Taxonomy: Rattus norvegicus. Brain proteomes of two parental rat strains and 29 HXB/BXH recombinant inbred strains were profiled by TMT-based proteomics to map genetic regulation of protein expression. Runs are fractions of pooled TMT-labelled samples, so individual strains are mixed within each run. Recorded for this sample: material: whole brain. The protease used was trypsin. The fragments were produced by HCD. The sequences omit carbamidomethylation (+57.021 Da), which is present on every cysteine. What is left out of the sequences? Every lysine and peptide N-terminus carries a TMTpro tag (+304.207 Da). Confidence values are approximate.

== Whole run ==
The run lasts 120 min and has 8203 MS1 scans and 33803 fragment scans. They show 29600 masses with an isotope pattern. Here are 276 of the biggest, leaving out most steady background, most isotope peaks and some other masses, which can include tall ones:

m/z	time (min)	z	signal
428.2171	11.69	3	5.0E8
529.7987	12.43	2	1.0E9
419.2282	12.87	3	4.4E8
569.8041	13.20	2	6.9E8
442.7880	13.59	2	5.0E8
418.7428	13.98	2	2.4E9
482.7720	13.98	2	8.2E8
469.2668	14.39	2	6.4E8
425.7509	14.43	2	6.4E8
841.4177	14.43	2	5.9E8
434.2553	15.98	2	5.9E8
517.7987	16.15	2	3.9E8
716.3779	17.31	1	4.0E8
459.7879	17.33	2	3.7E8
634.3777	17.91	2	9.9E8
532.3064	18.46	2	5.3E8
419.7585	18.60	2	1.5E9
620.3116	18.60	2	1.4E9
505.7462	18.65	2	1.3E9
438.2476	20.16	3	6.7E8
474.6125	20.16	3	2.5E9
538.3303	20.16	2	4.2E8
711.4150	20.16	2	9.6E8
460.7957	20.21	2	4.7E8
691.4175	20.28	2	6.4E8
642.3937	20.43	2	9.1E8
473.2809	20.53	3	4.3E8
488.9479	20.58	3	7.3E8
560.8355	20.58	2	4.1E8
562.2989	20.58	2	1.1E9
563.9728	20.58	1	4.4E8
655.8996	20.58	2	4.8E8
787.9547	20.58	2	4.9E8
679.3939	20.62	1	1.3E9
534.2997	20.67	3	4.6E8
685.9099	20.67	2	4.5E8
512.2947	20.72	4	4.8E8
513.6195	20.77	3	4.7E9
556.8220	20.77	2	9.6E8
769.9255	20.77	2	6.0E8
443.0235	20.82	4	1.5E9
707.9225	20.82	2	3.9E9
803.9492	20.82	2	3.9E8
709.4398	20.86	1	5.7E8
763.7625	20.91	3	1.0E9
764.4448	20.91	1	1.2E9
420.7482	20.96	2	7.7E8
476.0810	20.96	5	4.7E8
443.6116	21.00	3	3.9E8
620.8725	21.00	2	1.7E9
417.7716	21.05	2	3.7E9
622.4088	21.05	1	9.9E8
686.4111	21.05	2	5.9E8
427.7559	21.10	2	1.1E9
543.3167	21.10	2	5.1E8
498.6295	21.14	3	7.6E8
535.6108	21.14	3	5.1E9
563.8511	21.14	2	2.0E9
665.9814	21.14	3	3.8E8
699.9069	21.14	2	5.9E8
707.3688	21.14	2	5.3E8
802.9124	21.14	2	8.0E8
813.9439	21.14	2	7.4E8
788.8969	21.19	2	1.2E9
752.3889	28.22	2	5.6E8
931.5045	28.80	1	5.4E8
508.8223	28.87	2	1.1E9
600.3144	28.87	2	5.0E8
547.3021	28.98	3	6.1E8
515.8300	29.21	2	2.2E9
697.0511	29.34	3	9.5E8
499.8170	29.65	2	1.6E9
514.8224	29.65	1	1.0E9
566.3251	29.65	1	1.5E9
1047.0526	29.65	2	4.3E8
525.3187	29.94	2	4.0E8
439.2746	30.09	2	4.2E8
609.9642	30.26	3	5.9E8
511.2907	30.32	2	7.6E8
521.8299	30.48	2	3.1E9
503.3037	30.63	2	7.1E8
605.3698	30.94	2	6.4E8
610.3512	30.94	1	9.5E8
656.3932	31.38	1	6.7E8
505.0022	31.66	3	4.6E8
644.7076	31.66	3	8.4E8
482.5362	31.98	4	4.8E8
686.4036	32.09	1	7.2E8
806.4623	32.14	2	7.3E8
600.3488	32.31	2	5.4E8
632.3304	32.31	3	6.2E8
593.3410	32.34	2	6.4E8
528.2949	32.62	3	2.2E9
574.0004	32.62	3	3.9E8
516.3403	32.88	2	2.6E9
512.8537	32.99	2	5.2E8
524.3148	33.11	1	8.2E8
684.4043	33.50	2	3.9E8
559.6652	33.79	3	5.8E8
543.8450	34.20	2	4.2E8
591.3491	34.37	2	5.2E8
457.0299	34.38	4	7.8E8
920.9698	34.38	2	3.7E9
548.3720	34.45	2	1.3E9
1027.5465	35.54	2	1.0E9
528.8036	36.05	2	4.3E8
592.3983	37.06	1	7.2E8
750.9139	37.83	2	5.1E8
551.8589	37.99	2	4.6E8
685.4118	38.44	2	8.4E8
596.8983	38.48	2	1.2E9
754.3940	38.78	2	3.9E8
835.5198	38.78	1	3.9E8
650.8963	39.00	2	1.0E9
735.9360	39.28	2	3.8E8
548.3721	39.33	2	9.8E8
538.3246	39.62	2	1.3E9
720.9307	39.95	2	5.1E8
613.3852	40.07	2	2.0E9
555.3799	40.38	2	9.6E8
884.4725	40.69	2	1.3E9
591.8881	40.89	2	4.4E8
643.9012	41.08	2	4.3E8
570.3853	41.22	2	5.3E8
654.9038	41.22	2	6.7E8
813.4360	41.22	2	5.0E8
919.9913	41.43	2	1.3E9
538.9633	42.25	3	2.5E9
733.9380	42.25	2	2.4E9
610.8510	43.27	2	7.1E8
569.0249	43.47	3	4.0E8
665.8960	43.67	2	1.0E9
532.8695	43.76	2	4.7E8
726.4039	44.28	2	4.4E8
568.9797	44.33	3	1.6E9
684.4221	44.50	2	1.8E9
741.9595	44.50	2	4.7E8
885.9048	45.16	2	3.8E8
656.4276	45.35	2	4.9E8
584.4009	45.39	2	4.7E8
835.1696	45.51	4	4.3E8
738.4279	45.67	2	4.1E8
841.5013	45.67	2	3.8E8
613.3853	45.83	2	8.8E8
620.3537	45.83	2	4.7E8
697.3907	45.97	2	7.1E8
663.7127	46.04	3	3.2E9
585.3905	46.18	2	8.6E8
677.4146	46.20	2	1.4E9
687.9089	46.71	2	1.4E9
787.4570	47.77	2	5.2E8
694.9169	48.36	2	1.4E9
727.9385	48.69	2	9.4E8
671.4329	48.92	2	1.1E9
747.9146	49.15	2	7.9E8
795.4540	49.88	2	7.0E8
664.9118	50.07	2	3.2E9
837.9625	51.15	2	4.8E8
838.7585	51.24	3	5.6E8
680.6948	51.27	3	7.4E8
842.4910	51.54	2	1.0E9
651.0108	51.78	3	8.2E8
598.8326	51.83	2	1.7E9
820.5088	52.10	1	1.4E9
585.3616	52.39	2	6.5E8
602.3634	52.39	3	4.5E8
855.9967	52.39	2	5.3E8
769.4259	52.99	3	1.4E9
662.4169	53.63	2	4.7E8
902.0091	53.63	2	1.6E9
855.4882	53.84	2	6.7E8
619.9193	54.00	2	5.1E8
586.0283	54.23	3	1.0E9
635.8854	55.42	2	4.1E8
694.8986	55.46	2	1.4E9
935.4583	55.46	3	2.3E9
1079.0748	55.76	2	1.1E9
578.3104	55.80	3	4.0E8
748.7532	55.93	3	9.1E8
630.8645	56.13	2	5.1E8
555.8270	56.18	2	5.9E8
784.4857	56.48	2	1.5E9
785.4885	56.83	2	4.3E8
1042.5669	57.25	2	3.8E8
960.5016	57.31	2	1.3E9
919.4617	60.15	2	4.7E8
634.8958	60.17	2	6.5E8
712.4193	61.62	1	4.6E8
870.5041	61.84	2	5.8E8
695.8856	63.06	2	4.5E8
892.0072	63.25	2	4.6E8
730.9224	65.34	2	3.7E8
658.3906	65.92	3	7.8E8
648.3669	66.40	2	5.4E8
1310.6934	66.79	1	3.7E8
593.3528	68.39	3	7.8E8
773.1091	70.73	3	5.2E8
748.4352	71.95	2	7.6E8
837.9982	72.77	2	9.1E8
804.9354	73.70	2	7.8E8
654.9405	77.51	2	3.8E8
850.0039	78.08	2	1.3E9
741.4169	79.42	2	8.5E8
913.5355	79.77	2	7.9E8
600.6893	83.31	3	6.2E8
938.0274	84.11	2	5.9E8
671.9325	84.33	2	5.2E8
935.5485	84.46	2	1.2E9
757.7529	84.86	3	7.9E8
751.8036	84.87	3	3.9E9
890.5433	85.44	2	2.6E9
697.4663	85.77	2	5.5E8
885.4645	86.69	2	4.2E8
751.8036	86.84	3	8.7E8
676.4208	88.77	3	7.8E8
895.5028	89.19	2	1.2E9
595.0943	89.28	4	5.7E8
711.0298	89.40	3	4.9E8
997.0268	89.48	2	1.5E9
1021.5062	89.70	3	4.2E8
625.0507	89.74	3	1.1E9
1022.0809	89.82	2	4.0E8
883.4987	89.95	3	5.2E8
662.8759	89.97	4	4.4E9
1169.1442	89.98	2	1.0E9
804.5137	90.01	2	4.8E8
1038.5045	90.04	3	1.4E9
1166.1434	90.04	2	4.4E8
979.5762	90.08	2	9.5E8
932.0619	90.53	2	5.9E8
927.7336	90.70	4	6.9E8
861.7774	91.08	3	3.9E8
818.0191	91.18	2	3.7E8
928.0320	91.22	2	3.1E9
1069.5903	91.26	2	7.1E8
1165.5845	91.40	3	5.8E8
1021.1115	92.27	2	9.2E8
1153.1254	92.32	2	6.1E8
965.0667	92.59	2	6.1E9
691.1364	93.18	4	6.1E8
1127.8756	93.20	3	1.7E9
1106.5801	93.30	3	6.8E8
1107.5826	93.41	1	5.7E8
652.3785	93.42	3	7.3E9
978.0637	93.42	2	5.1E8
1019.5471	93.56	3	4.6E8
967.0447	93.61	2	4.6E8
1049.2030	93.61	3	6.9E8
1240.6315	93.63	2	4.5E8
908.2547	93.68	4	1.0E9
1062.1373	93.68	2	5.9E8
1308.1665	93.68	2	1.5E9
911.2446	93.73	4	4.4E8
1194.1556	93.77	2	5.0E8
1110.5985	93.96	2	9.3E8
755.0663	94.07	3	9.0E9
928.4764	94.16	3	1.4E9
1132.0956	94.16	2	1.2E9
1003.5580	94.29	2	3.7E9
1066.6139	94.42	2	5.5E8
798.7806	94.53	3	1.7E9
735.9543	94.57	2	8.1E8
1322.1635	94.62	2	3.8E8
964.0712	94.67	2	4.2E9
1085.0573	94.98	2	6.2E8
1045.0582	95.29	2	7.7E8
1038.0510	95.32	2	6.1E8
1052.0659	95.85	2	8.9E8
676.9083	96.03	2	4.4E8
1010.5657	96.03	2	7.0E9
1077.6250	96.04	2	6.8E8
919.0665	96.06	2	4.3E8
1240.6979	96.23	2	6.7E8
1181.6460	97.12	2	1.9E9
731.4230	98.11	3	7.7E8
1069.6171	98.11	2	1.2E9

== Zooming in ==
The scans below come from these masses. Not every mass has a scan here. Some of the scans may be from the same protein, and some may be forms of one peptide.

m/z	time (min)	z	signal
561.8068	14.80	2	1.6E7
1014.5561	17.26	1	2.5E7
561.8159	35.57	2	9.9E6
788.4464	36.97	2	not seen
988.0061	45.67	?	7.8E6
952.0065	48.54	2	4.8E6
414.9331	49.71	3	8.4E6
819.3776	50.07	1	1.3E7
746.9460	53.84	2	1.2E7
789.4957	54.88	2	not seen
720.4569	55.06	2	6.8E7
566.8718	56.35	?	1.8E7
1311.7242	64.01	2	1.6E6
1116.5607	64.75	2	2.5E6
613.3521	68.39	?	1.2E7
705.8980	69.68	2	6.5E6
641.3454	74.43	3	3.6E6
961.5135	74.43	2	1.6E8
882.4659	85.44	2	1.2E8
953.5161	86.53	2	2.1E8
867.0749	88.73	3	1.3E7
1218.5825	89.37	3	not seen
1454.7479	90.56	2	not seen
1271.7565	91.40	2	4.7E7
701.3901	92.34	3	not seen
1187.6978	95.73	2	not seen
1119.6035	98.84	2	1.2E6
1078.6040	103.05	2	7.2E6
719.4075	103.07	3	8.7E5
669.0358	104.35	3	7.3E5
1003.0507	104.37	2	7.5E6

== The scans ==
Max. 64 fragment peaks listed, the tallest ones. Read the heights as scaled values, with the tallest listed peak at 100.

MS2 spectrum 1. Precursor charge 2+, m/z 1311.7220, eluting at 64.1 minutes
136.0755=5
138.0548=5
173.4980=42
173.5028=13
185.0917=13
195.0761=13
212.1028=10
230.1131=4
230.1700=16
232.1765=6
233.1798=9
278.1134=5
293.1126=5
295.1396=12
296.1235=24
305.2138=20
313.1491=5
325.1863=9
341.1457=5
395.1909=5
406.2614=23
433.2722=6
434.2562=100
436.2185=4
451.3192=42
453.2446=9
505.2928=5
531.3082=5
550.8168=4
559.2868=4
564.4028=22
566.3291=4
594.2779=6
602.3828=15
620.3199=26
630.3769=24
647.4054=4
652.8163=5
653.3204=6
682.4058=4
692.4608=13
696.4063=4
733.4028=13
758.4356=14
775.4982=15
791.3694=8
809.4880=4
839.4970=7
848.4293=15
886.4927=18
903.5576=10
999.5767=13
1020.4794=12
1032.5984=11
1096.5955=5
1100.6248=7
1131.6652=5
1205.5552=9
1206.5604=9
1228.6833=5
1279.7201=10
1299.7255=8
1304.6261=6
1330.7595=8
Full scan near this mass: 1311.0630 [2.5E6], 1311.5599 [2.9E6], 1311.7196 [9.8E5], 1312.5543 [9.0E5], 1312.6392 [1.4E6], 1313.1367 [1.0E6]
Peak assignments:
- y1, 451.3192
- y2, 564.4028
- y3, 692.4608
- y4, 839.4970
- y6, 1096.5955
- b1, 434.2562
- b2, 531.3082
- b3, 630.3769
- b4, 758.4356
- b5, 886.4927
- b6, 999.5767
- b7, 1100.6248
- b8, 1228.6833
- b9, 1299.7255
- y4-CH4SO, 775.4982
- y5-CH4SO, 903.5576
- y6-CH4SO, 1032.5984
- y7-CH4SO, 1131.6652
- y9-CH4SO, 1330.7595
- a1, 406.2614
- a3, 602.3828
- parent-CH4SO(2+), 1279.7201
- int(TQ-H2O), 212.1028
- int(TQ), 230.1131
- int(PVQ), 325.1863
- int(PVQQ), 453.2446
- int(PVQQL), 566.3291
- whole tag, 305.2138
Sequences that fit:
1. EPVQQLTQAQVEQM(ox)QLK: confident

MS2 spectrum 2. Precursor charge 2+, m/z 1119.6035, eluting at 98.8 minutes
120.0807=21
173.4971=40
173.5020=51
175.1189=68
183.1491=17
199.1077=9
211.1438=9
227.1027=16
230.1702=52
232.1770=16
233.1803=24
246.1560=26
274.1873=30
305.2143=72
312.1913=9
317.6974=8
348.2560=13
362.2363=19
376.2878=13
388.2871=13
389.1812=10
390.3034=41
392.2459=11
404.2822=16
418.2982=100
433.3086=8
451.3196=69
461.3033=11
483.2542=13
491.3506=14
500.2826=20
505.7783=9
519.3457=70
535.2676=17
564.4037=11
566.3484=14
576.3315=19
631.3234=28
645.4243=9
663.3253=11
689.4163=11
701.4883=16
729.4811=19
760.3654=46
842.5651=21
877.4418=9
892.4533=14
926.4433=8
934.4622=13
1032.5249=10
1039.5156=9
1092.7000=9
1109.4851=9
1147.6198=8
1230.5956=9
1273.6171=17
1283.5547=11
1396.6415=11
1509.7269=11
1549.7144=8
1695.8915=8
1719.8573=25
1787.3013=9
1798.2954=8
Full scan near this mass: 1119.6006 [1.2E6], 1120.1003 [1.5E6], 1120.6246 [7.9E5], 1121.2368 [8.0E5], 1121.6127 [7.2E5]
Peak assignments:
- y1, 175.1189
- y2, 274.1873
- y4, 500.2826
- y5, 631.3234
- y6, 760.3654
- y9, 1109.4851
- y11, 1283.5547
- y12, 1396.6415
- y13, 1509.7269
- y15, 1719.8573
- b1, 418.2982
- b2, 519.3457
- b4, 729.4811
- b5, 842.5651
- y4-NH3, 483.2542
- a1, 390.3034
- a2, 491.3506
- a4, 701.4883
- int(PL-CO), 183.1491
- int(TP), 199.1077
- int(PL), 211.1438
- int(PE), 227.1027
- int(TPL), 312.1913
- F immonium, 120.0807
- whole tag, 305.2143
Sequences that fit:
1. LTPLLLSSFSDEMPEVR: confident

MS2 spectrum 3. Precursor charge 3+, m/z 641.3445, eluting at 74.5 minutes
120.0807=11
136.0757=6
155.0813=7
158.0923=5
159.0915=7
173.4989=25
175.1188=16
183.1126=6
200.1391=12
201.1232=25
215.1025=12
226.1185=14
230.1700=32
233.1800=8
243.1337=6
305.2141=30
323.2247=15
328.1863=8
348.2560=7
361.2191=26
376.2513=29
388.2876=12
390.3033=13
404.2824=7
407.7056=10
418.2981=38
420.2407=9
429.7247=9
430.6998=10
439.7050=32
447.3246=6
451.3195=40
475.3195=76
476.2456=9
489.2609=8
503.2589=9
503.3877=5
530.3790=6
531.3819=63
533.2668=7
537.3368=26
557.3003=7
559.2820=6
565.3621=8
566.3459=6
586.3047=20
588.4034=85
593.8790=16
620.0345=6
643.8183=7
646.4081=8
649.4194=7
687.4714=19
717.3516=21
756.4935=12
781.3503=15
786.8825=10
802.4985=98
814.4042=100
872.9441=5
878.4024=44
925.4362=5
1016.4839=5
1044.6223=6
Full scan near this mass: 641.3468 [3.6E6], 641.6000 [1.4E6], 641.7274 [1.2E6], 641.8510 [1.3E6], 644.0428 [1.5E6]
Peak assignments:
- y1, 175.1188
- y3, 361.2191
- y4, 476.2456
- y7, 781.3503
- y8, 878.4024
- y8(2+), 439.7050
- b1, 376.2513
- b2, 475.3195
- b3, 588.4034
- b4, 687.4714
- b5, 802.4985
- b7, 1044.6223
- y1-NH3, 158.0923
- y5-CH4SO, 559.2820
- y7-CH4SO, 717.3516
- y8-CH4SO, 814.4042
- y8-CH4SO(2+), 407.7056
- y8-H2O(2+), 430.6998
- a1, 348.2560
- a2, 447.3246
- int(LVD), 328.1863
- whole tag, 305.2141
Sequences that fit:
1. AVLVDLEPGTM(ox)DSVR: confident

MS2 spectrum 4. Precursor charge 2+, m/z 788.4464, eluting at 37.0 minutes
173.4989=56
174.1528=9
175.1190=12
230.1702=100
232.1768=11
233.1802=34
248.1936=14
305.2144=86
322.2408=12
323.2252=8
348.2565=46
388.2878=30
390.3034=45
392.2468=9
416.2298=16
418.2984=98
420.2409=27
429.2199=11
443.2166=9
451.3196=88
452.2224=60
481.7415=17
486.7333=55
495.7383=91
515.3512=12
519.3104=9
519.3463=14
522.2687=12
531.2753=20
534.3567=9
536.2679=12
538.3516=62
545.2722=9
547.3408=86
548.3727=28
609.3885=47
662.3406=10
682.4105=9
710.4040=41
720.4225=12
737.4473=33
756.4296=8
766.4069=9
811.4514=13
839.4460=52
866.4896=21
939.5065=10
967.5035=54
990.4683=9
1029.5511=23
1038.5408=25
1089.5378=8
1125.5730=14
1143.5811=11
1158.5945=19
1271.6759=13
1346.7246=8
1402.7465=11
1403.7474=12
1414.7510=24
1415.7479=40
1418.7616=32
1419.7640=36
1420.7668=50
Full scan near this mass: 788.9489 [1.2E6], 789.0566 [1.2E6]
Peak assignments:
- y1, 451.3196
- y2, 538.3516
- y3, 609.3885
- y4, 737.4473
- y5, 866.4896
- y6, 1029.5511
- y7, 1158.5945
- b1, 418.2984
- b2, 547.3408
- b3, 710.4040
- b4, 839.4460
- b5, 967.5035
- b6, 1038.5408
- b7, 1125.5730
- y4-NH3, 720.4225
- a1, 390.3034
- a2, 519.3463
- a3, 682.4105
- a4, 811.4514
- a5, 939.5065
- whole tag, 305.2144
Sequences that fit:
1. LEYEQASK: confident

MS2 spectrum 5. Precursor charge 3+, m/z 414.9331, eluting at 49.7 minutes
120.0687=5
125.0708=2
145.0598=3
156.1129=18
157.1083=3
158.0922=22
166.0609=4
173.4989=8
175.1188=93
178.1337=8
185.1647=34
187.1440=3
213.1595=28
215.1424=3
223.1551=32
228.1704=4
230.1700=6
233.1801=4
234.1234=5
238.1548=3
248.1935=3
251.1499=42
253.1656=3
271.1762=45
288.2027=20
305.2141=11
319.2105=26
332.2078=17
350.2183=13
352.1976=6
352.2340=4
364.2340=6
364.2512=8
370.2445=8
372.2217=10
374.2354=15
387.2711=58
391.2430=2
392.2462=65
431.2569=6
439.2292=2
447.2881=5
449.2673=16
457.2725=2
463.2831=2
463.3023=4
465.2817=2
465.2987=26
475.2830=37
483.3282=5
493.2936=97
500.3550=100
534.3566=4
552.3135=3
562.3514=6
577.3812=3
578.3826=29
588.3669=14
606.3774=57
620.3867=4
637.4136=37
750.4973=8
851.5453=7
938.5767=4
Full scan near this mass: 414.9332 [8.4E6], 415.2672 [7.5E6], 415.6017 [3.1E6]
Peak assignments:
- y1, 175.1188
- y2, 288.2027
- y3, 387.2711
- y4, 500.3550
- y5, 637.4136
- y5(2+), 319.2105
- y6, 750.4973
- y7, 851.5453
- b1, 392.2462
- b2, 493.2936
- b3, 606.3774
- b4(2+), 372.2217
- y1-H2O, 157.1083
- y1-NH3, 158.0922
- y2-NH3, 271.1762
- y3-NH3, 370.2445
- y4-NH3, 483.3282
- y5-NH3, 620.3867
- b2-H2O, 475.2830
- b3-H2O, 588.3669
- a1, 364.2512
- a2, 465.2987
- a3, 578.3826
- int(LV-CO), 185.1647
- int(LV), 213.1595
- int(LH-CO), 223.1551
- int(LH), 251.1499
- int(HLV), 350.2183
- int(TLH), 352.1976
- int(LHL), 364.2340
- int(LHLV), 463.3023
- int(TLHL), 465.2817
- whole tag, 305.2141
Sequences that fit:
1. STLHLVLR: confident

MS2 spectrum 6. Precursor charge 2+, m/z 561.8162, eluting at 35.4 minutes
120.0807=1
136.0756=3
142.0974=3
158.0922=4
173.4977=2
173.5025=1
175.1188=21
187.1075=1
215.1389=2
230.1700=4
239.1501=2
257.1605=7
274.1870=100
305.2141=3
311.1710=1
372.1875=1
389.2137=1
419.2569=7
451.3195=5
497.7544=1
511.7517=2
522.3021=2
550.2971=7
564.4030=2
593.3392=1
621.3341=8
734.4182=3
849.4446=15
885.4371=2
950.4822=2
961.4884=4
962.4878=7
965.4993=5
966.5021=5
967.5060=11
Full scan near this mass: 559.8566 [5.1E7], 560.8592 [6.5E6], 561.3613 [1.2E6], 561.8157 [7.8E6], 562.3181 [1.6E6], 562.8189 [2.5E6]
Peak assignments:
- y1, 175.1188
- y2, 274.1870
- y3, 389.2137
- b1, 419.2569
- b2, 550.2971
- b3, 621.3341
- b4, 734.4182
- b5, 849.4446
- y1-NH3, 158.0922
- y2-NH3, 257.1605
- y3-NH3, 372.1875
- a2, 522.3021
- a3, 593.3392
- whole tag, 305.2141
Sequences that fit:
1. NMALDVR: confident

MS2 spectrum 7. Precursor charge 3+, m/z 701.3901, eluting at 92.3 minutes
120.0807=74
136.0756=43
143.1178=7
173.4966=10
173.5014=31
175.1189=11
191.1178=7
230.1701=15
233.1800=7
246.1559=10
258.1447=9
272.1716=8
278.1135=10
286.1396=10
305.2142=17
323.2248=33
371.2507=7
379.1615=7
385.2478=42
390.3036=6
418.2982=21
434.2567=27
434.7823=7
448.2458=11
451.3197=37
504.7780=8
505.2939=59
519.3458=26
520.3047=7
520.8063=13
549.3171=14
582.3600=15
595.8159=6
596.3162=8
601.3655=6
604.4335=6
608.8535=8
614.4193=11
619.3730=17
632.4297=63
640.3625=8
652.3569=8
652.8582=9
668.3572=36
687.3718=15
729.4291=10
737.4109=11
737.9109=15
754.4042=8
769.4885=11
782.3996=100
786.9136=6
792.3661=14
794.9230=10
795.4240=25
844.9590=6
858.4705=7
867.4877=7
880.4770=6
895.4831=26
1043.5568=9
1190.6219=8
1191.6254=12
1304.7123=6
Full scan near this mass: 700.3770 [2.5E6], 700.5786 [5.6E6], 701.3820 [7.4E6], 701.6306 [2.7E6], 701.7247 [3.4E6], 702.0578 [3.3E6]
Peak assignments:
- y1, 451.3197
- y2, 582.3600
- y3, 729.4291
- y4, 858.4705
- b1, 418.2982
- b2, 519.3458
- b3, 632.4297
- b4, 769.4885
- b4(2+), 385.2478
- b5(2+), 434.7823
- b7(2+), 520.8063
- b8(2+), 549.3171
- b10(2+), 687.3718
- b3-H2O, 614.4193
- a1, 390.3036
- a3, 604.4335
- F immonium, 120.0807
- whole tag, 305.2142
Sequences that fit:
1. LTLHVGDGFEFMK: confident

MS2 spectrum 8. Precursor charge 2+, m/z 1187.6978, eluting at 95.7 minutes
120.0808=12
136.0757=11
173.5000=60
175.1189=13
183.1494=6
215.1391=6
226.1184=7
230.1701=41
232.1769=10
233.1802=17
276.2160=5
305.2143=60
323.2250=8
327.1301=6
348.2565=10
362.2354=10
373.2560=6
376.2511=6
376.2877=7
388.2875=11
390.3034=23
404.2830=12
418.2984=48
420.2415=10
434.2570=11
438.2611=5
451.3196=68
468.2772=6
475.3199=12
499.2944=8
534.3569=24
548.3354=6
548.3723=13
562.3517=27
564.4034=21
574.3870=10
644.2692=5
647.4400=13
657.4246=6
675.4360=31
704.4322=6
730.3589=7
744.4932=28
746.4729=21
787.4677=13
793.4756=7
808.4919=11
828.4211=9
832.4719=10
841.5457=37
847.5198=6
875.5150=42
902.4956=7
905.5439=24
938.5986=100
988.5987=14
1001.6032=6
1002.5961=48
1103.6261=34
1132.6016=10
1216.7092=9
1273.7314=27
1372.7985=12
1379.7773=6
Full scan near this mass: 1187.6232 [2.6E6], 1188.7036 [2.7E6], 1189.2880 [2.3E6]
Peak assignments:
- y1, 451.3196
- y4, 808.4919
- y5, 905.5439
- y6, 1002.5961
- b1, 418.2984
- b2, 475.3199
- b3, 562.3517
- b4, 675.4360
- b5, 746.4729
- b6, 875.5150
- b7, 988.5987
- b8, 1103.6261
- b9, 1216.7092
- b10, 1273.7314
- b11, 1372.7985
- y4-CH4SO, 744.4932
- y5-CH4SO, 841.5457
- y6-CH4SO, 938.5986
- b4-H2O, 657.4246
- a1, 390.3034
- a3, 534.3569
- a4, 647.4400
- a6, 847.5198
- whole tag, 305.2143
Sequences that fit:
1. LGSIAEIDLGVPPPIM(ox)K: confident

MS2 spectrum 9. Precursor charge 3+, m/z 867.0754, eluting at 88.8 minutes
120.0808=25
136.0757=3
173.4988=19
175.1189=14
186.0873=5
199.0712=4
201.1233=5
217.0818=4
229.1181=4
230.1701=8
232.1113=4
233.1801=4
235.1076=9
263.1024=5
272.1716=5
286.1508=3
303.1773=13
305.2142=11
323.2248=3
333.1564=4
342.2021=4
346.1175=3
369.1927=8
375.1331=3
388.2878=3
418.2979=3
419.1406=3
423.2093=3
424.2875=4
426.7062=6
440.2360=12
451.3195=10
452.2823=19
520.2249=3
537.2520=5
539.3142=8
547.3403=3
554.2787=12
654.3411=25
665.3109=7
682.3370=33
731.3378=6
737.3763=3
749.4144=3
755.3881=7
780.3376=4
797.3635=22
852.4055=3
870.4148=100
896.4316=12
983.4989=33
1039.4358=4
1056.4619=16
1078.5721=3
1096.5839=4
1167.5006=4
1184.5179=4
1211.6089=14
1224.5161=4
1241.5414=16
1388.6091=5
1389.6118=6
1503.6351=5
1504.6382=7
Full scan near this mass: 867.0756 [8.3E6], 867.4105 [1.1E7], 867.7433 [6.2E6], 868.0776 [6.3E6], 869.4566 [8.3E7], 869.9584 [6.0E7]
Peak assignments:
- y1, 175.1189
- y2, 303.1773
- y3, 440.2360
- y4, 554.2787
- y5, 682.3370
- y6, 797.3635
- y7, 896.4316
- y8, 1056.4619
- y9, 1184.5179
- y10, 1241.5414
- y11, 1388.6091
- y12, 1503.6351
- b1, 452.2823
- b2, 539.3142
- b3, 654.3411
- b4, 755.3881
- b5, 870.4148
- b6, 983.4989
- b7, 1096.5839
- b8, 1211.6089
- y2-NH3, 286.1508
- y3-NH3, 423.2093
- y4-NH3, 537.2520
- y5-NH3, 665.3109
- y5-NH3(2+), 333.1564
- y6-NH3, 780.3376
- y8-NH3, 1039.4358
- y8-NH3(2+), 520.2249
- y9-NH3, 1167.5006
- y10-NH3, 1224.5161
- b4-H2O, 737.3763
- b5-H2O, 852.4055
- b7-H2O, 1078.5721
- a1, 424.2875
- int(GQ), 186.0873
- int(DT-H2O), 199.0712
- int(DL-CO), 201.1233
- int(DT), 217.0818
- int(DL), 229.1181
- int(DF-CO), 235.1076
- int(DF), 263.1024
- int(DLL), 342.2021
- int(GQC), 346.1175
- int(CVD), 375.1331
- int(SDTD), 419.1406
- F immonium, 120.0808
- whole tag, 305.2142
- y11 M+1, 1389.6118
- y12 M+1, 1504.6382
Sequences that fit:
1. FSDTDLLDFGQCVDQNHQR: confident

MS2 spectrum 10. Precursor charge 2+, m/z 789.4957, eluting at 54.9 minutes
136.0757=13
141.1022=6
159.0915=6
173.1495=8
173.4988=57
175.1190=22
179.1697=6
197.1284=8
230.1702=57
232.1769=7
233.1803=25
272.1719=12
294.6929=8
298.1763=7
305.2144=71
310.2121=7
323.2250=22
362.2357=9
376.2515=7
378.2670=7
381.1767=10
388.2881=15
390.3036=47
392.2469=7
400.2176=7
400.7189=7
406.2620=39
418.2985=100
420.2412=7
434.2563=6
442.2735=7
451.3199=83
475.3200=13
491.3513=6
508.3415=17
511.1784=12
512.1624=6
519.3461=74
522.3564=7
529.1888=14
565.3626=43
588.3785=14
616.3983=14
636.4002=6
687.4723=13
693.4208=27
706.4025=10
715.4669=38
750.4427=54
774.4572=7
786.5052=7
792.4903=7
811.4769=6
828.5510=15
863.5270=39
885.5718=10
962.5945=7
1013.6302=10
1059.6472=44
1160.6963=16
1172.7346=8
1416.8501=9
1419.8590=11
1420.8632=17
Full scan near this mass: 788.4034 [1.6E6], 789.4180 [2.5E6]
Peak assignments:
- y1, 451.3199
- y2, 508.3415
- y3, 565.3626
- y4, 693.4208
- y5, 750.4427
- y6, 863.5270
- y7, 962.5945
- y8, 1059.6472
- y9, 1160.6963
- b1, 418.2985
- b2, 519.3461
- b3, 616.3983
- b4, 715.4669
- b5, 828.5510
- b6, 885.5718
- b7, 1013.6302
- a1, 390.3036
- a2, 491.3513
- a4, 687.4723
- int(PV), 197.1284
- int(TPV), 298.1763
- int(PVI), 310.2121
- whole tag, 305.2144
Sequences that fit:
1. ITPVIGQGGK: confident

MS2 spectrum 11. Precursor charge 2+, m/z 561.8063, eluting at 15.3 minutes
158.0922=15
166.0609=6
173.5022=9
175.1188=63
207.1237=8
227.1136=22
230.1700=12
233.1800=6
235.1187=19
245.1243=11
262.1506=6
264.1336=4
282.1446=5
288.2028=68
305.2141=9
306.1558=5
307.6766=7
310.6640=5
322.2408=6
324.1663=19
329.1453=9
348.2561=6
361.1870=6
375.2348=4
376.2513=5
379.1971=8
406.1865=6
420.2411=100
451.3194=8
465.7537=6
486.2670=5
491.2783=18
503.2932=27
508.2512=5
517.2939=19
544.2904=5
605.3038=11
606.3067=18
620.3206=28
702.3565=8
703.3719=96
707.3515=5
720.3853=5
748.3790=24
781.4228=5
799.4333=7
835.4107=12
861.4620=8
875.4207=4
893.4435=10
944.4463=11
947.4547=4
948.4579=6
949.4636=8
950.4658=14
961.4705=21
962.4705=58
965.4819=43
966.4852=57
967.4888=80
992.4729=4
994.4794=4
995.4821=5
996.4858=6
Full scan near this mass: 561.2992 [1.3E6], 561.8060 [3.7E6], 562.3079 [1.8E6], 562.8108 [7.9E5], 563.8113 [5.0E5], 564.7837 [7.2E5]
Peak assignments:
- y1, 175.1188
- y2, 262.1506
- y3, 375.2348
- y4, 503.2932
- y6, 703.3719
- b1, 420.2411
- b2, 491.2783
- b3, 620.3206
- b4, 748.3790
- b5, 861.4620
- y1-NH3, 158.0922
- y2-NH3, 245.1243
- y4-NH3, 486.2670
- a4, 720.3853
- int(AEQ), 329.1453
- whole tag, 305.2141
Sequences that fit:
1. DAEQLSR: confident

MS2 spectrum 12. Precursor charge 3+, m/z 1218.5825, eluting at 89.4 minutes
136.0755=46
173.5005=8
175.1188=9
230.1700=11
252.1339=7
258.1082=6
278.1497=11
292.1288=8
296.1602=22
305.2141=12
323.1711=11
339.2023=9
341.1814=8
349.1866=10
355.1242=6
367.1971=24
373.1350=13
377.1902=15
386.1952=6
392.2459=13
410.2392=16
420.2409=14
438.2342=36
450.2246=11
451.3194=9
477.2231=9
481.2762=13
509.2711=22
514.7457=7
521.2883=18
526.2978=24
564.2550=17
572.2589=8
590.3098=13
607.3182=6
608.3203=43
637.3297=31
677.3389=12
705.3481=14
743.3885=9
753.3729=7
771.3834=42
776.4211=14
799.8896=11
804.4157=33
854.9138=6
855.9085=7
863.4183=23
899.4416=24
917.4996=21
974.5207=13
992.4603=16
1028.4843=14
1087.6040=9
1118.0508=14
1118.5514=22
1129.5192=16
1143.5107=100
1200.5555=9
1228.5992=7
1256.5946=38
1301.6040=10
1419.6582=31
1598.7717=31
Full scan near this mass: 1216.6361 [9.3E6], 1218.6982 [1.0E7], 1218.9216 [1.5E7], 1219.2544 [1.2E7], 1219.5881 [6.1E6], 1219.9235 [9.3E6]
Peak assignments:
- y1, 175.1188
- y4, 477.2231
- y5, 564.2550
- y6, 677.3389
- y7, 863.4183
- y8, 992.4603
- y9, 1129.5192
- y10, 1200.5555
- y11, 1301.6040
- y14, 1598.7717
- y14(2+), 799.8896
- y21(2+), 1118.0508
- b1, 392.2459
- b2, 521.2883
- b3, 608.3203
- b4, 771.3834
- b5, 899.4416
- b6, 1028.4843
- b7, 1143.5107
- b8, 1256.5946
- b9, 1419.6582
- y15-H2O(2+), 854.9138
- b3-H2O, 590.3098
- b4-H2O, 753.3729
- a4, 743.3885
- a8, 1228.5992
- int(QE), 258.1082
- int(PPT-H2O), 278.1497
- int(YQ), 292.1288
- int(PPT), 296.1602
- int(PTAA), 341.1814
- int(QED-H2O), 355.1242
- int(PPTA), 367.1971
- int(QED), 373.1350
- int(PPTAA), 438.2342
- int(PPTAAA), 509.2711
- int(PSLTAH), 607.3182
- Y immonium, 136.0755
- whole tag, 305.2141
- y21(2+) M+1, 1118.5514
Sequences that fit:
1. SESYQEDIYPPTAAAQPSLTAHEWLSGMNR: confident

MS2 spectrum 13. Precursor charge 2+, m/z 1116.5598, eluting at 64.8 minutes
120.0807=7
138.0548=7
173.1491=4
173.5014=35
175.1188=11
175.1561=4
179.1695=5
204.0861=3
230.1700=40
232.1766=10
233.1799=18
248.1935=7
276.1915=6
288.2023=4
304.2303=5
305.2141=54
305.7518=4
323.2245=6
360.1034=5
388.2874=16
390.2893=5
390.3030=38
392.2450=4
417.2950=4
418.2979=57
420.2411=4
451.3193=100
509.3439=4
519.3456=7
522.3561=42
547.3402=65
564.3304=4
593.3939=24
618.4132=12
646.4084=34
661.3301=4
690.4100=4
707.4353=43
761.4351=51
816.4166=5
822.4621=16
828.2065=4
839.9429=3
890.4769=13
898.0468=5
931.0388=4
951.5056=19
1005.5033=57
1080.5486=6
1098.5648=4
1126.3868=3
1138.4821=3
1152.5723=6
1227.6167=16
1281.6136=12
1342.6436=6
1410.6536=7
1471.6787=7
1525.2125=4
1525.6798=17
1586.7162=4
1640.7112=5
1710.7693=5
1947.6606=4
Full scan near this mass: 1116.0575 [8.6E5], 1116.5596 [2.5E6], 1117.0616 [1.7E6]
Peak assignments:
- y1, 451.3193
- y2, 522.3561
- y3, 593.3939
- y4, 707.4353
- y5, 822.4621
- y6, 951.5056
- y7, 1080.5486
- y8, 1227.6167
- y9, 1342.6436
- y10, 1471.6787
- y11, 1586.7162
- b1, 418.2979
- b2, 547.3402
- b3, 646.4084
- b4, 761.4351
- b5, 890.4769
- b6, 1005.5033
- b7, 1152.5723
- b8, 1281.6136
- b9, 1410.6536
- b10, 1525.6798
- b12, 1710.7693
- y4-NH3, 690.4100
- a1, 390.3030
- a2, 519.3456
- a3, 618.4132
- int(DED), 360.1034
- F immonium, 120.0807
- whole tag, 305.2141
Sequences that fit:
1. LEVDEDFEEDNAAK: confident

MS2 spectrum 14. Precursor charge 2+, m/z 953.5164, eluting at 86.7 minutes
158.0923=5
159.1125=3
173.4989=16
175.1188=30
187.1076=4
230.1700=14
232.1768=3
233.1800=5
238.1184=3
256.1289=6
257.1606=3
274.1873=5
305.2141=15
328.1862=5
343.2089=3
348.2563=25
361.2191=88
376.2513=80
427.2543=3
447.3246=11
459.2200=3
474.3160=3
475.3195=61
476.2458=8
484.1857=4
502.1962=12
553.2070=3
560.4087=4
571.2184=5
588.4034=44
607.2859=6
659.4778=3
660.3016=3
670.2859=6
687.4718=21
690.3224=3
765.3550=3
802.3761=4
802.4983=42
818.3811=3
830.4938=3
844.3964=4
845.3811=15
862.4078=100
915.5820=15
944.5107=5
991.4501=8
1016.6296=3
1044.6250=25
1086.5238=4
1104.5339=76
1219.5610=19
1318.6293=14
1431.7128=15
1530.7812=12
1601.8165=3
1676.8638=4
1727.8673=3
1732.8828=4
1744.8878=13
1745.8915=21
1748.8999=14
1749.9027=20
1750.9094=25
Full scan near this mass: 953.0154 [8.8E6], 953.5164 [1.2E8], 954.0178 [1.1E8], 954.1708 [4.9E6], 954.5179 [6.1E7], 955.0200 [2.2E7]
Relative to scan 3, this peptide measures about 15.99 Da lighter. Shared peaks include that scan's b2, b3, b4, b5, b7, y1, y3 and y4. Moved by the same mass: scan 3's y7 to 765.3550, y8 to 862.4078.
Peak assignments:
- y1, 175.1188
- y2, 274.1873
- y3, 361.2191
- y4, 476.2458
- y5, 607.2859
- y7, 765.3550
- y8, 862.4078
- y9, 991.4501
- y10, 1104.5339
- y11, 1219.5610
- y12, 1318.6293
- y13, 1431.7128
- y14, 1530.7812
- b1, 376.2513
- b2, 475.3195
- b3, 588.4034
- b4, 687.4718
- b5, 802.4983
- b6, 915.5820
- b7, 1044.6250
- y1-NH3, 158.0923
- y2-NH3, 257.1606
- y3-H2O, 343.2089
- y4-NH3, 459.2200
- y6-H2O, 690.3224
- y8-H2O, 844.3964
- y8-NH3, 845.3811
- y10-H2O, 1086.5238
- a1, 348.2563
- a2, 447.3246
- a3, 560.4087
- a4, 659.4778
- a7, 1016.6296
- parent-H2O(2+), 944.5107
- int(SV-CO), 159.1125
- int(SV), 187.1076
- int(PGT-H2O), 238.1184
- int(PGT), 256.1289
- int(LVD), 328.1862
- int(VLVD), 427.2543
- int(PGTMD), 502.1962
- whole tag, 305.2141
Sequences that fit:
1. AVLVDLEPGTMDSVR: confident

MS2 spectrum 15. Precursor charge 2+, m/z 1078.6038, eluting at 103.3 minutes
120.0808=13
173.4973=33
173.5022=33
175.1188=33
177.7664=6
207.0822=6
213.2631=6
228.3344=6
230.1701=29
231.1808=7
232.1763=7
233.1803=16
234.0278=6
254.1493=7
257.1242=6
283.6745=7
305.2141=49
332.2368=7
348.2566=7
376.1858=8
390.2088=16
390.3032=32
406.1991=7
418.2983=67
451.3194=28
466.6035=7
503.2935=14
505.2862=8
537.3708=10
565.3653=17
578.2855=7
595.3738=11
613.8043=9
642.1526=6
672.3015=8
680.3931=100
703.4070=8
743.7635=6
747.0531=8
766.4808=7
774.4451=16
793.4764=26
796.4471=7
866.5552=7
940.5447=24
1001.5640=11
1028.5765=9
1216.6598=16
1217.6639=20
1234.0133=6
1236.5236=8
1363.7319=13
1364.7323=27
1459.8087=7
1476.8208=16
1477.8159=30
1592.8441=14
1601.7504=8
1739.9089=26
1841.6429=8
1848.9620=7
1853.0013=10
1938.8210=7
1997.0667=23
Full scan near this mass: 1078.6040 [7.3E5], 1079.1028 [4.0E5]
Peak assignments:
- y1, 175.1188
- y3, 390.2088
- y4, 503.2935
- y6, 703.4070
- y7, 774.4451
- y9, 1001.5640
- y11, 1216.6598
- y12, 1363.7319
- y13, 1476.8208
- b1, 418.2983
- b2, 565.3653
- b3, 680.3931
- b4, 793.4764
- b5, 940.5447
- a1, 390.3032
- a2, 537.3708
- int(QQ), 257.1242
- int(FDI), 376.1858
- F immonium, 120.0808
- whole tag, 305.2141
- y11 M+1, 1217.6639
Sequences that fit:
1. LFDIFSQQVATVIQSR: confident

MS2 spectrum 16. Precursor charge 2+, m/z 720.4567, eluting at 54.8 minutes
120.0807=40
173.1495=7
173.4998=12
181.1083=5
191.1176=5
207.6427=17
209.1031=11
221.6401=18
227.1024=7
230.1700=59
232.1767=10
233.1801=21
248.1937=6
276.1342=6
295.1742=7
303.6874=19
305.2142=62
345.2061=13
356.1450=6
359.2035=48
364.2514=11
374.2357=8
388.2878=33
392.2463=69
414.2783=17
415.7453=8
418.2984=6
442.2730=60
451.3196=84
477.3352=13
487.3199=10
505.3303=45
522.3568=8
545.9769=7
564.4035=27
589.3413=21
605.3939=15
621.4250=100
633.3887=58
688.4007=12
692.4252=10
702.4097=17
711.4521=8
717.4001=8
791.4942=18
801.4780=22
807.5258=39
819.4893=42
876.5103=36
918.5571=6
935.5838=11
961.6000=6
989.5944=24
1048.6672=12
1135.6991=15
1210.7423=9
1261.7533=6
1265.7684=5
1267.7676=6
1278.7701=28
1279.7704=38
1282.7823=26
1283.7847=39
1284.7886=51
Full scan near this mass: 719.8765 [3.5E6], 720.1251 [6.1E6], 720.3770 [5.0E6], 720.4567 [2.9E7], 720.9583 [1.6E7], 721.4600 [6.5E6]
Peak assignments:
- y1, 451.3196
- y2, 564.4035
- y3, 621.4250
- y5, 807.5258
- y6, 935.5838
- y7, 1048.6672
- b1, 392.2463
- b2, 505.3303
- b3, 633.3887
- b5, 819.4893
- b6, 876.5103
- b7, 989.5944
- y6-NH3, 918.5571
- b2-H2O, 487.3199
- b4-H2O, 702.4097
- b5-H2O, 801.4780
- a1, 364.2514
- a2, 477.3352
- a3, 605.3939
- a5, 791.4942
- a7, 961.6000
- parent-H2O(2+), 711.4521
- whole tag, 305.2142
Sequences that fit:
1. SLQSVGLK: confident

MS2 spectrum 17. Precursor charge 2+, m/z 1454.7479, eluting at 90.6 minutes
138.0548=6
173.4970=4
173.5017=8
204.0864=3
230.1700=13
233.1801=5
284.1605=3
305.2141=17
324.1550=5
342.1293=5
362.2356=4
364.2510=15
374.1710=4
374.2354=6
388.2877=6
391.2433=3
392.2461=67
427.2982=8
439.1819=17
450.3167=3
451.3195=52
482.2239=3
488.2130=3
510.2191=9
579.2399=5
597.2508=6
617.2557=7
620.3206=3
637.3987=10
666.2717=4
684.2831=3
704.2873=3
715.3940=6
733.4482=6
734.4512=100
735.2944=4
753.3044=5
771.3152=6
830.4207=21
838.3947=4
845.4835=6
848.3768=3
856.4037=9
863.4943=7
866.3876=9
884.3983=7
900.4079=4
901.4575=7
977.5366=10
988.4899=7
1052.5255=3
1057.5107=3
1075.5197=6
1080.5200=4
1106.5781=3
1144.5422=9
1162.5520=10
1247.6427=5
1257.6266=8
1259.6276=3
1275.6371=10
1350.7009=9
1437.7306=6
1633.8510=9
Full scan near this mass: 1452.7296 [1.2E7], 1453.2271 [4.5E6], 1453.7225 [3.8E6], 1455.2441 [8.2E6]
Peak assignments:
- y1, 451.3195
- y2, 637.3987
- y3, 734.4512
- y4, 863.4943
- y5, 977.5366
- y6, 1106.5781
- y8, 1350.7009
- y9, 1437.7306
- y11, 1633.8510
- b1, 392.2461
- b4, 715.3940
- b5, 830.4207
- b6, 901.4575
- b7, 988.4899
- b8, 1075.5197
- b9, 1162.5520
- b10, 1275.6371
- y4-H2O, 845.4835
- b8-H2O, 1057.5107
- b9-H2O, 1144.5422
- b10-H2O, 1257.6266
- a1, 364.2510
- a10, 1247.6427
- int(PVS), 284.1605
- int(PPE), 324.1550
- int(PED), 342.1293
- int(PFE), 374.1710
- int(PPED), 439.1819
- int(PFEN), 488.2130
- int(PPEDA), 510.2191
- int(PPEDAS), 597.2508
- int(PFENE), 617.2557
- whole tag, 305.2141
Sequences that fit:
1. SPPEDASSSLPVSPFENEPWK: confident

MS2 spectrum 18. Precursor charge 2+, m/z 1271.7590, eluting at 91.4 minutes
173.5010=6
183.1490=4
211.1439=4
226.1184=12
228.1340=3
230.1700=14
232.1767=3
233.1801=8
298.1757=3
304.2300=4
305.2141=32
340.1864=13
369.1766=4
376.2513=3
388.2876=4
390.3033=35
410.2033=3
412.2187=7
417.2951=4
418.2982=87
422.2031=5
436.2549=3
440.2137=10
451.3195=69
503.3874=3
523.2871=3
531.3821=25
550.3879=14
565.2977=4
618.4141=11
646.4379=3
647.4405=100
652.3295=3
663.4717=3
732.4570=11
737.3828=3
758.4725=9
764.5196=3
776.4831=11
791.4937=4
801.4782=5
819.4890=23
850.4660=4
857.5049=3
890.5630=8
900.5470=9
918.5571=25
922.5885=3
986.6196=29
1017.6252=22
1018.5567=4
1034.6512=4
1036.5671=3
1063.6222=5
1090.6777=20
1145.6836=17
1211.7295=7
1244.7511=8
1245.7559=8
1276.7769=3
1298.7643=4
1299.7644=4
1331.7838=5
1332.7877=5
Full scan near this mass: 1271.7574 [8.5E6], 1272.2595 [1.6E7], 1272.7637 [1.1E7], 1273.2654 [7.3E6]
Peak assignments:
- y1, 451.3195
- y2, 550.3879
- y3, 647.4405
- y4, 776.4831
- y6, 986.6196
- y8, 1211.7295
- y9, 1298.7643
- b1, 418.2982
- b2, 531.3821
- b3, 618.4141
- b4, 732.4570
- b5, 819.4890
- b6, 918.5571
- b7, 1017.6252
- b8, 1145.6836
- b9, 1244.7511
- b10, 1331.7838
- y4-H2O, 758.4725
- b5-H2O, 801.4782
- b6-H2O, 900.5470
- a1, 390.3033
- a2, 503.3874
- a5, 791.4937
- a6, 890.5630
- int(PL-CO), 183.1490
- int(PL), 211.1439
- int(PQ), 226.1184
- int(VQ), 228.1340
- int(PLE), 340.1864
- int(SPQP), 410.2033
- int(QVSP), 412.2187
- int(PQPL), 436.2549
- int(PQPLE), 565.2977
- whole tag, 305.2141
- b9 M+1, 1245.7559
- y9 M+1, 1299.7644
- b10 M+1, 1332.7877
Sequences that fit:
1. LLSNSVVQVSPQPLEPVK: confident
Probable second peptide in the scan: IPPSSAPTVLSVPAGTTIVK (2+, m/z 1272.26): y3 663.4717, y4 764.5196, b6 857.5049, y6 922.5885, y8 1090.6777, y10 1276.7769

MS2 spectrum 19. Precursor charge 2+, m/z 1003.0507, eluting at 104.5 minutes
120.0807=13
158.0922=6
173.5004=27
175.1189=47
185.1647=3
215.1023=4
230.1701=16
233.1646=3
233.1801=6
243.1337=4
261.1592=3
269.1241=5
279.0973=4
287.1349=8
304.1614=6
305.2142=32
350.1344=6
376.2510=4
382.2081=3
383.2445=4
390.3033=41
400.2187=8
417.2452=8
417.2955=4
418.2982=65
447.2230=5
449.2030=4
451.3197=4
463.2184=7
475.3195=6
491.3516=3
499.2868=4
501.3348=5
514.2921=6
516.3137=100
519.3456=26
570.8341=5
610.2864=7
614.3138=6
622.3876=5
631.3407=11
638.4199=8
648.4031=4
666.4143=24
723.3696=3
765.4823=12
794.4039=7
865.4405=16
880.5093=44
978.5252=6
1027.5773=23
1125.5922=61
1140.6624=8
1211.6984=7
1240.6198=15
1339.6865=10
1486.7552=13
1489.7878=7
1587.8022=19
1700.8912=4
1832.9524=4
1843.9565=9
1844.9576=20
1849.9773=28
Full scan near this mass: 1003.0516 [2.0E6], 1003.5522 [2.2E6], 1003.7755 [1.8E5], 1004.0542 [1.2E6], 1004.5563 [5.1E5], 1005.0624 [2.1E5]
Peak assignments:
- y1, 175.1189
- y2, 304.1614
- y3, 417.2452
- y4, 516.3137
- y5, 631.3407
- y6, 794.4039
- y7, 865.4405
- y8, 978.5252
- y9, 1125.5922
- y10, 1240.6198
- y11, 1339.6865
- y12, 1486.7552
- y13, 1587.8022
- b1, 418.2982
- b2, 519.3456
- b3, 666.4143
- b4, 765.4823
- b5, 880.5093
- b6, 1027.5773
- b7, 1140.6624
- b8, 1211.6984
- b10, 1489.7878
- y1-NH3, 158.0922
- y2-NH3, 287.1349
- y3-NH3, 400.2187
- y4-NH3, 499.2868
- y5-NH3, 614.3138
- b2-H2O, 501.3348
- b3-H2O, 648.4031
- a1, 390.3033
- a2, 491.3516
- a3, 638.4199
- int(VD), 215.1023
- int(FI-CO), 233.1646
- int(LE), 243.1337
- int(FI), 261.1592
- int(YD), 279.0973
- int(AYD), 350.1344
- int(DFIA), 447.2230
- int(AYDV), 449.2030
- int(TFVD), 463.2184
- F immonium, 120.0807
- whole tag, 305.2142
Sequences that fit:
1. ITFVDFIAYDVLER: confident

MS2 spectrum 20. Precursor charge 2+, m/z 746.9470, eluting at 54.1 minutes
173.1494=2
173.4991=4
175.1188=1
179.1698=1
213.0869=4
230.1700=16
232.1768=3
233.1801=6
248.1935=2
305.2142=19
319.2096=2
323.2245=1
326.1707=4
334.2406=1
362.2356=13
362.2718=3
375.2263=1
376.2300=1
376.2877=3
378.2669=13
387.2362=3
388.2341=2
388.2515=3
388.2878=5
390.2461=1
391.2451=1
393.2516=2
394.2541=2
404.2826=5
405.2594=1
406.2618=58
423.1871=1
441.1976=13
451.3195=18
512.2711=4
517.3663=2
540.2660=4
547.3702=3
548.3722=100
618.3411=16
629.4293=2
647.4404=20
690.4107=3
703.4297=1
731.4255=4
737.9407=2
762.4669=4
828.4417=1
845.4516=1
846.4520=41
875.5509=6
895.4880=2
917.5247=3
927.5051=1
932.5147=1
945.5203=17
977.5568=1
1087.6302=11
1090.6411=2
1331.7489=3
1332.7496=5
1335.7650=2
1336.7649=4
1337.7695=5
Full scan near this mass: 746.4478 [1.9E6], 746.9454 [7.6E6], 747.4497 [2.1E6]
Peak assignments:
- y1, 451.3195
- y2, 548.3722
- y3, 647.4404
- y4, 762.4669
- y5, 875.5509
- y7, 1087.6302
- b1, 406.2618
- b3, 618.3411
- b4, 731.4255
- b5, 846.4520
- b6, 945.5203
- y3-H2O, 629.4293
- b5-H2O, 828.4417
- b6-H2O, 927.5051
- a1, 378.2669
- a4, 703.4297
- a6, 917.5247
- parent-H2O(2+), 737.9407
- int(PD), 213.0869
- int(PDL), 326.1707
- int(PDLD), 441.1976
- int(PDLDV), 540.2660
- whole tag, 305.2142
Sequences that fit:
1. TPDLDVPK: confident

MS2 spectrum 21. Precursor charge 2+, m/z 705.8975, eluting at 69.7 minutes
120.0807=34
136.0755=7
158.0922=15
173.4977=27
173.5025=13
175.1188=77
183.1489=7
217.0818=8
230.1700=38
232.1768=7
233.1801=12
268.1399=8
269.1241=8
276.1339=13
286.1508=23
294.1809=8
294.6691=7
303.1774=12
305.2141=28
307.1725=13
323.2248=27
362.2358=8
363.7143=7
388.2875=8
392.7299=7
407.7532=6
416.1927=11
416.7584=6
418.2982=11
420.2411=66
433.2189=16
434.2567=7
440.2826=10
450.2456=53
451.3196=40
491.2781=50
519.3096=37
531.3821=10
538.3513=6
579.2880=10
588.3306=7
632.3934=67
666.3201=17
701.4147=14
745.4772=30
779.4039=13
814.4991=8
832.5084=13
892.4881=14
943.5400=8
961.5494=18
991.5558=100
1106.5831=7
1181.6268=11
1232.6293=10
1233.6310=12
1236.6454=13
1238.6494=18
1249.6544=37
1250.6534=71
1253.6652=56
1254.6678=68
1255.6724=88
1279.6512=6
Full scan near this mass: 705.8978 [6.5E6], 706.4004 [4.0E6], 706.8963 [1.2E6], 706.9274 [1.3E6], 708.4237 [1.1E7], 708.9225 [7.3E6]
Peak assignments:
- y1, 175.1188
- y2, 303.1774
- y3, 450.2456
- y4, 579.2880
- y5, 666.3201
- y6, 779.4039
- y7, 892.4881
- y8, 991.5558
- b1, 420.2411
- b2, 519.3096
- b3, 632.3934
- b4, 745.4772
- b5, 832.5084
- b6, 961.5494
- y1-NH3, 158.0922
- y2-NH3, 286.1508
- y3-NH3, 433.2189
- b5-H2O, 814.4991
- b6-H2O, 943.5400
- int(SE), 217.0818
- int(FQ), 276.1339
- F immonium, 120.0807
- whole tag, 305.2141
Sequences that fit:
1. DVLISEFQR: confident

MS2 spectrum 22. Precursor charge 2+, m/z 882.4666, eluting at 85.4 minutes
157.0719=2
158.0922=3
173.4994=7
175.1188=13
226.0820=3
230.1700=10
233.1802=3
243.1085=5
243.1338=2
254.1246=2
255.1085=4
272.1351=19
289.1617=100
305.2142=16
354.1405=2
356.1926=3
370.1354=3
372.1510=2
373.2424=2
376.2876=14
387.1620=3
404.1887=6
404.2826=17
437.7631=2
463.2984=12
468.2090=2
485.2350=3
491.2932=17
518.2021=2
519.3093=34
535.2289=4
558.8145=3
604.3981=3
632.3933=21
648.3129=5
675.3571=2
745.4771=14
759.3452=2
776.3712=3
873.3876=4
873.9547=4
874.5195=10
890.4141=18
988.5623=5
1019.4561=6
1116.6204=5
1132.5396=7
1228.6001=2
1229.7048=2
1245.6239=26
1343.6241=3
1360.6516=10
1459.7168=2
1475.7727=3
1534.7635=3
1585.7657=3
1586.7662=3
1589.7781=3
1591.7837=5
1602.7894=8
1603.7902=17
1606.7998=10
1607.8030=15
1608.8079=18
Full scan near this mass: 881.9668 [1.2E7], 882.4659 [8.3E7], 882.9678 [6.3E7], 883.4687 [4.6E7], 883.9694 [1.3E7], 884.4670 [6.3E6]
Peak assignments:
- y1, 175.1188
- y2, 289.1617
- y3, 404.1887
- y4, 535.2289
- y5, 648.3129
- y6, 776.3712
- y7, 890.4141
- y8, 1019.4561
- y9, 1132.5396
- y10, 1245.6239
- y11, 1360.6516
- b1, 404.2826
- b2, 519.3093
- b3, 632.3933
- b4, 745.4771
- b5, 874.5195
- b6, 988.5623
- b7, 1116.6204
- b8, 1229.7048
- b10, 1475.7727
- y1-NH3, 158.0922
- y2-NH3, 272.1351
- y3-NH3, 387.1620
- y4-NH3, 518.2021
- y6-NH3, 759.3452
- y7-NH3, 873.3876
- y10-NH3, 1228.6001
- y11-NH3, 1343.6241
- a1, 376.2876
- a3, 604.3981
- parent-NH3(2+), 873.9547
- int(NQ), 243.1085
- int(LE), 243.1338
- int(ENQ-H2O), 354.1405
- int(NQL), 356.1926
- int(ENQ), 372.1510
- int(LENQ), 485.2350
- whole tag, 305.2142
Sequences that fit:
1. VDILENQLMDNR: confident

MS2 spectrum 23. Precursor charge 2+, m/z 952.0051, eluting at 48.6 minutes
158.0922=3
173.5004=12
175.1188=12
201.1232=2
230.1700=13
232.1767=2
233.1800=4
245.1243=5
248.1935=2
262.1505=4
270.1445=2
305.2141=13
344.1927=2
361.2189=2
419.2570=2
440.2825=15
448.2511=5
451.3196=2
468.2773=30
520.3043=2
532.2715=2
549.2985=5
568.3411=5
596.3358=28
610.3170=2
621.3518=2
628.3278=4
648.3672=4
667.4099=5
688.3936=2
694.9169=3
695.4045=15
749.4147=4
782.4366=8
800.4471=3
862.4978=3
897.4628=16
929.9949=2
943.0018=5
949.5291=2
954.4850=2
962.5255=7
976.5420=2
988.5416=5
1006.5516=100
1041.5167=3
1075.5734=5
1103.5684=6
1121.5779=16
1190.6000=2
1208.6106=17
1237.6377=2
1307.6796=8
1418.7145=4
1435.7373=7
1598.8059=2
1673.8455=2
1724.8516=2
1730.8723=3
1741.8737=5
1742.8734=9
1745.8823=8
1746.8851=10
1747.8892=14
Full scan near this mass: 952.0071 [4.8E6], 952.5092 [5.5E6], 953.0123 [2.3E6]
Peak assignments:
- y1, 175.1188
- y2, 262.1505
- y3, 361.2189
- y4, 448.2511
- y5, 549.2985
- y6, 648.3672
- y7, 749.4147
- y8, 862.4978
- y9, 949.5291
- y10, 1006.5516
- y11, 1121.5779
- y12, 1208.6106
- y13, 1307.6796
- y14, 1435.7373
- b1, 468.2773
- b2, 596.3358
- b3, 695.4045
- b4, 782.4366
- b5, 897.4628
- b6, 954.4850
- b7, 1041.5167
- y1-NH3, 158.0922
- y2-NH3, 245.1243
- y3-NH3, 344.1927
- y5-NH3, 532.2715
- y10-H2O, 988.5416
- y11-H2O, 1103.5684
- y12-H2O, 1190.6000
- y14-NH3, 1418.7145
- b9-H2O, 1237.6377
- a1, 440.2825
- a2, 568.3411
- a3, 667.4099
- parent-H2O(2+), 943.0018
- int(SL), 201.1232
- whole tag, 305.2141
Sequences that fit:
1. YQVSDGSLTVTSVSR: confident

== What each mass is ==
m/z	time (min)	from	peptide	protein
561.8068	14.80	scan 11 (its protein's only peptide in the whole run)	DAEQLSR	Dusp22 (rests on one peptide)
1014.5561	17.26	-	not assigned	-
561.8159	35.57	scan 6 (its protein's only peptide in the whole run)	NMALDVR	Pkp4 (rests on one peptide)
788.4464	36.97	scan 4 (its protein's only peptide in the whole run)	LEYEQASK	Necab3 (rests on one peptide)
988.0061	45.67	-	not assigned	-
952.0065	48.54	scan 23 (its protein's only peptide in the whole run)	YQVSDGSLTVTSVSR	Igsf9b (rests on one peptide)
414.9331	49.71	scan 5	STLHLVLR	Uba52 (or a close relative)
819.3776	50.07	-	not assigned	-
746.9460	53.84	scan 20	TPDLDVPK	Wdr44
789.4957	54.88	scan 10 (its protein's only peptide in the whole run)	ITPVIGQGGK	Pde8b (rests on one peptide)
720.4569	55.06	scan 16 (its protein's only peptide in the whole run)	SLQSVGLK	Kyat1 (rests on one peptide)
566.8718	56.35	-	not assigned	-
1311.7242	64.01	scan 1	EPVQQLTQAQVEQM(ox)QLK	Srm
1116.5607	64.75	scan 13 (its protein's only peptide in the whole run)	LEVDEDFEEDNAAK	Dhx38 (rests on one peptide)
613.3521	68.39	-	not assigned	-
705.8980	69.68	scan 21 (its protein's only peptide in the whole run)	DVLISEFQR	Ilrun (rests on one peptide)
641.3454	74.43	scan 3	AVLVDLEPGTM(ox)DSVR	Tubb4b
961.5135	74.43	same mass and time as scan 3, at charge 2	AVLVDLEPGTM(ox)DSVR	Tubb4b
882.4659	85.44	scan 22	VDILENQLMDNR	Gstm7
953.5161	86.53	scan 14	AVLVDLEPGTMDSVR	Tubb4b
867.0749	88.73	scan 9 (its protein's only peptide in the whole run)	FSDTDLLDFGQCVDQNHQR	Npl (rests on one peptide)
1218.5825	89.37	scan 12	SESYQEDIYPPTAAAQPSLTAHEWLSGMNR	Coro2a
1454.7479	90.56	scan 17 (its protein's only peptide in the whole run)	SPPEDASSSLPVSPFENEPWK	Mrps18b (rests on one peptide)
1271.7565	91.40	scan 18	LLSNSVVQVSPQPLEPVK	Coro2a
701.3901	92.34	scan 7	LTLHVGDGFEFMK	Srm
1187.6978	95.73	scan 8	LGSIAEIDLGVPPPIM(ox)K	Srrt
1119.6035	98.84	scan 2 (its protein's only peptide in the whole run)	LTPLLLSSFSDEMPEVR	Dnaaf5 (rests on one peptide)
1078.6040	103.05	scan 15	LFDIFSQQVATVIQSR	Vps35
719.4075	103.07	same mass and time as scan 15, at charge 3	LFDIFSQQVATVIQSR	Vps35
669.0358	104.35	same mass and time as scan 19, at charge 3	ITFVDFIAYDVLER	Gstm7
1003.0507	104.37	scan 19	ITFVDFIAYDVLER	Gstm7

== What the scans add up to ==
- Scans 1 and 7: 2 peptides of Spermidine synthase (Srm, M0RCX8). These scans cover residues 149-161 and 261-277 of its 321 residues.
- Scans 12 and 18: 2 peptides of Coronin (Coro2a, A0A0G2QC56). These scans cover residues 380-409 and 433-450 of its 543 residues.
- Scans 19 and 22: 2 peptides of Glutathione S-transferase Mu 7 (Gstm7, P08009). These scans cover residues 97-108 and 153-166 of its 218 residues.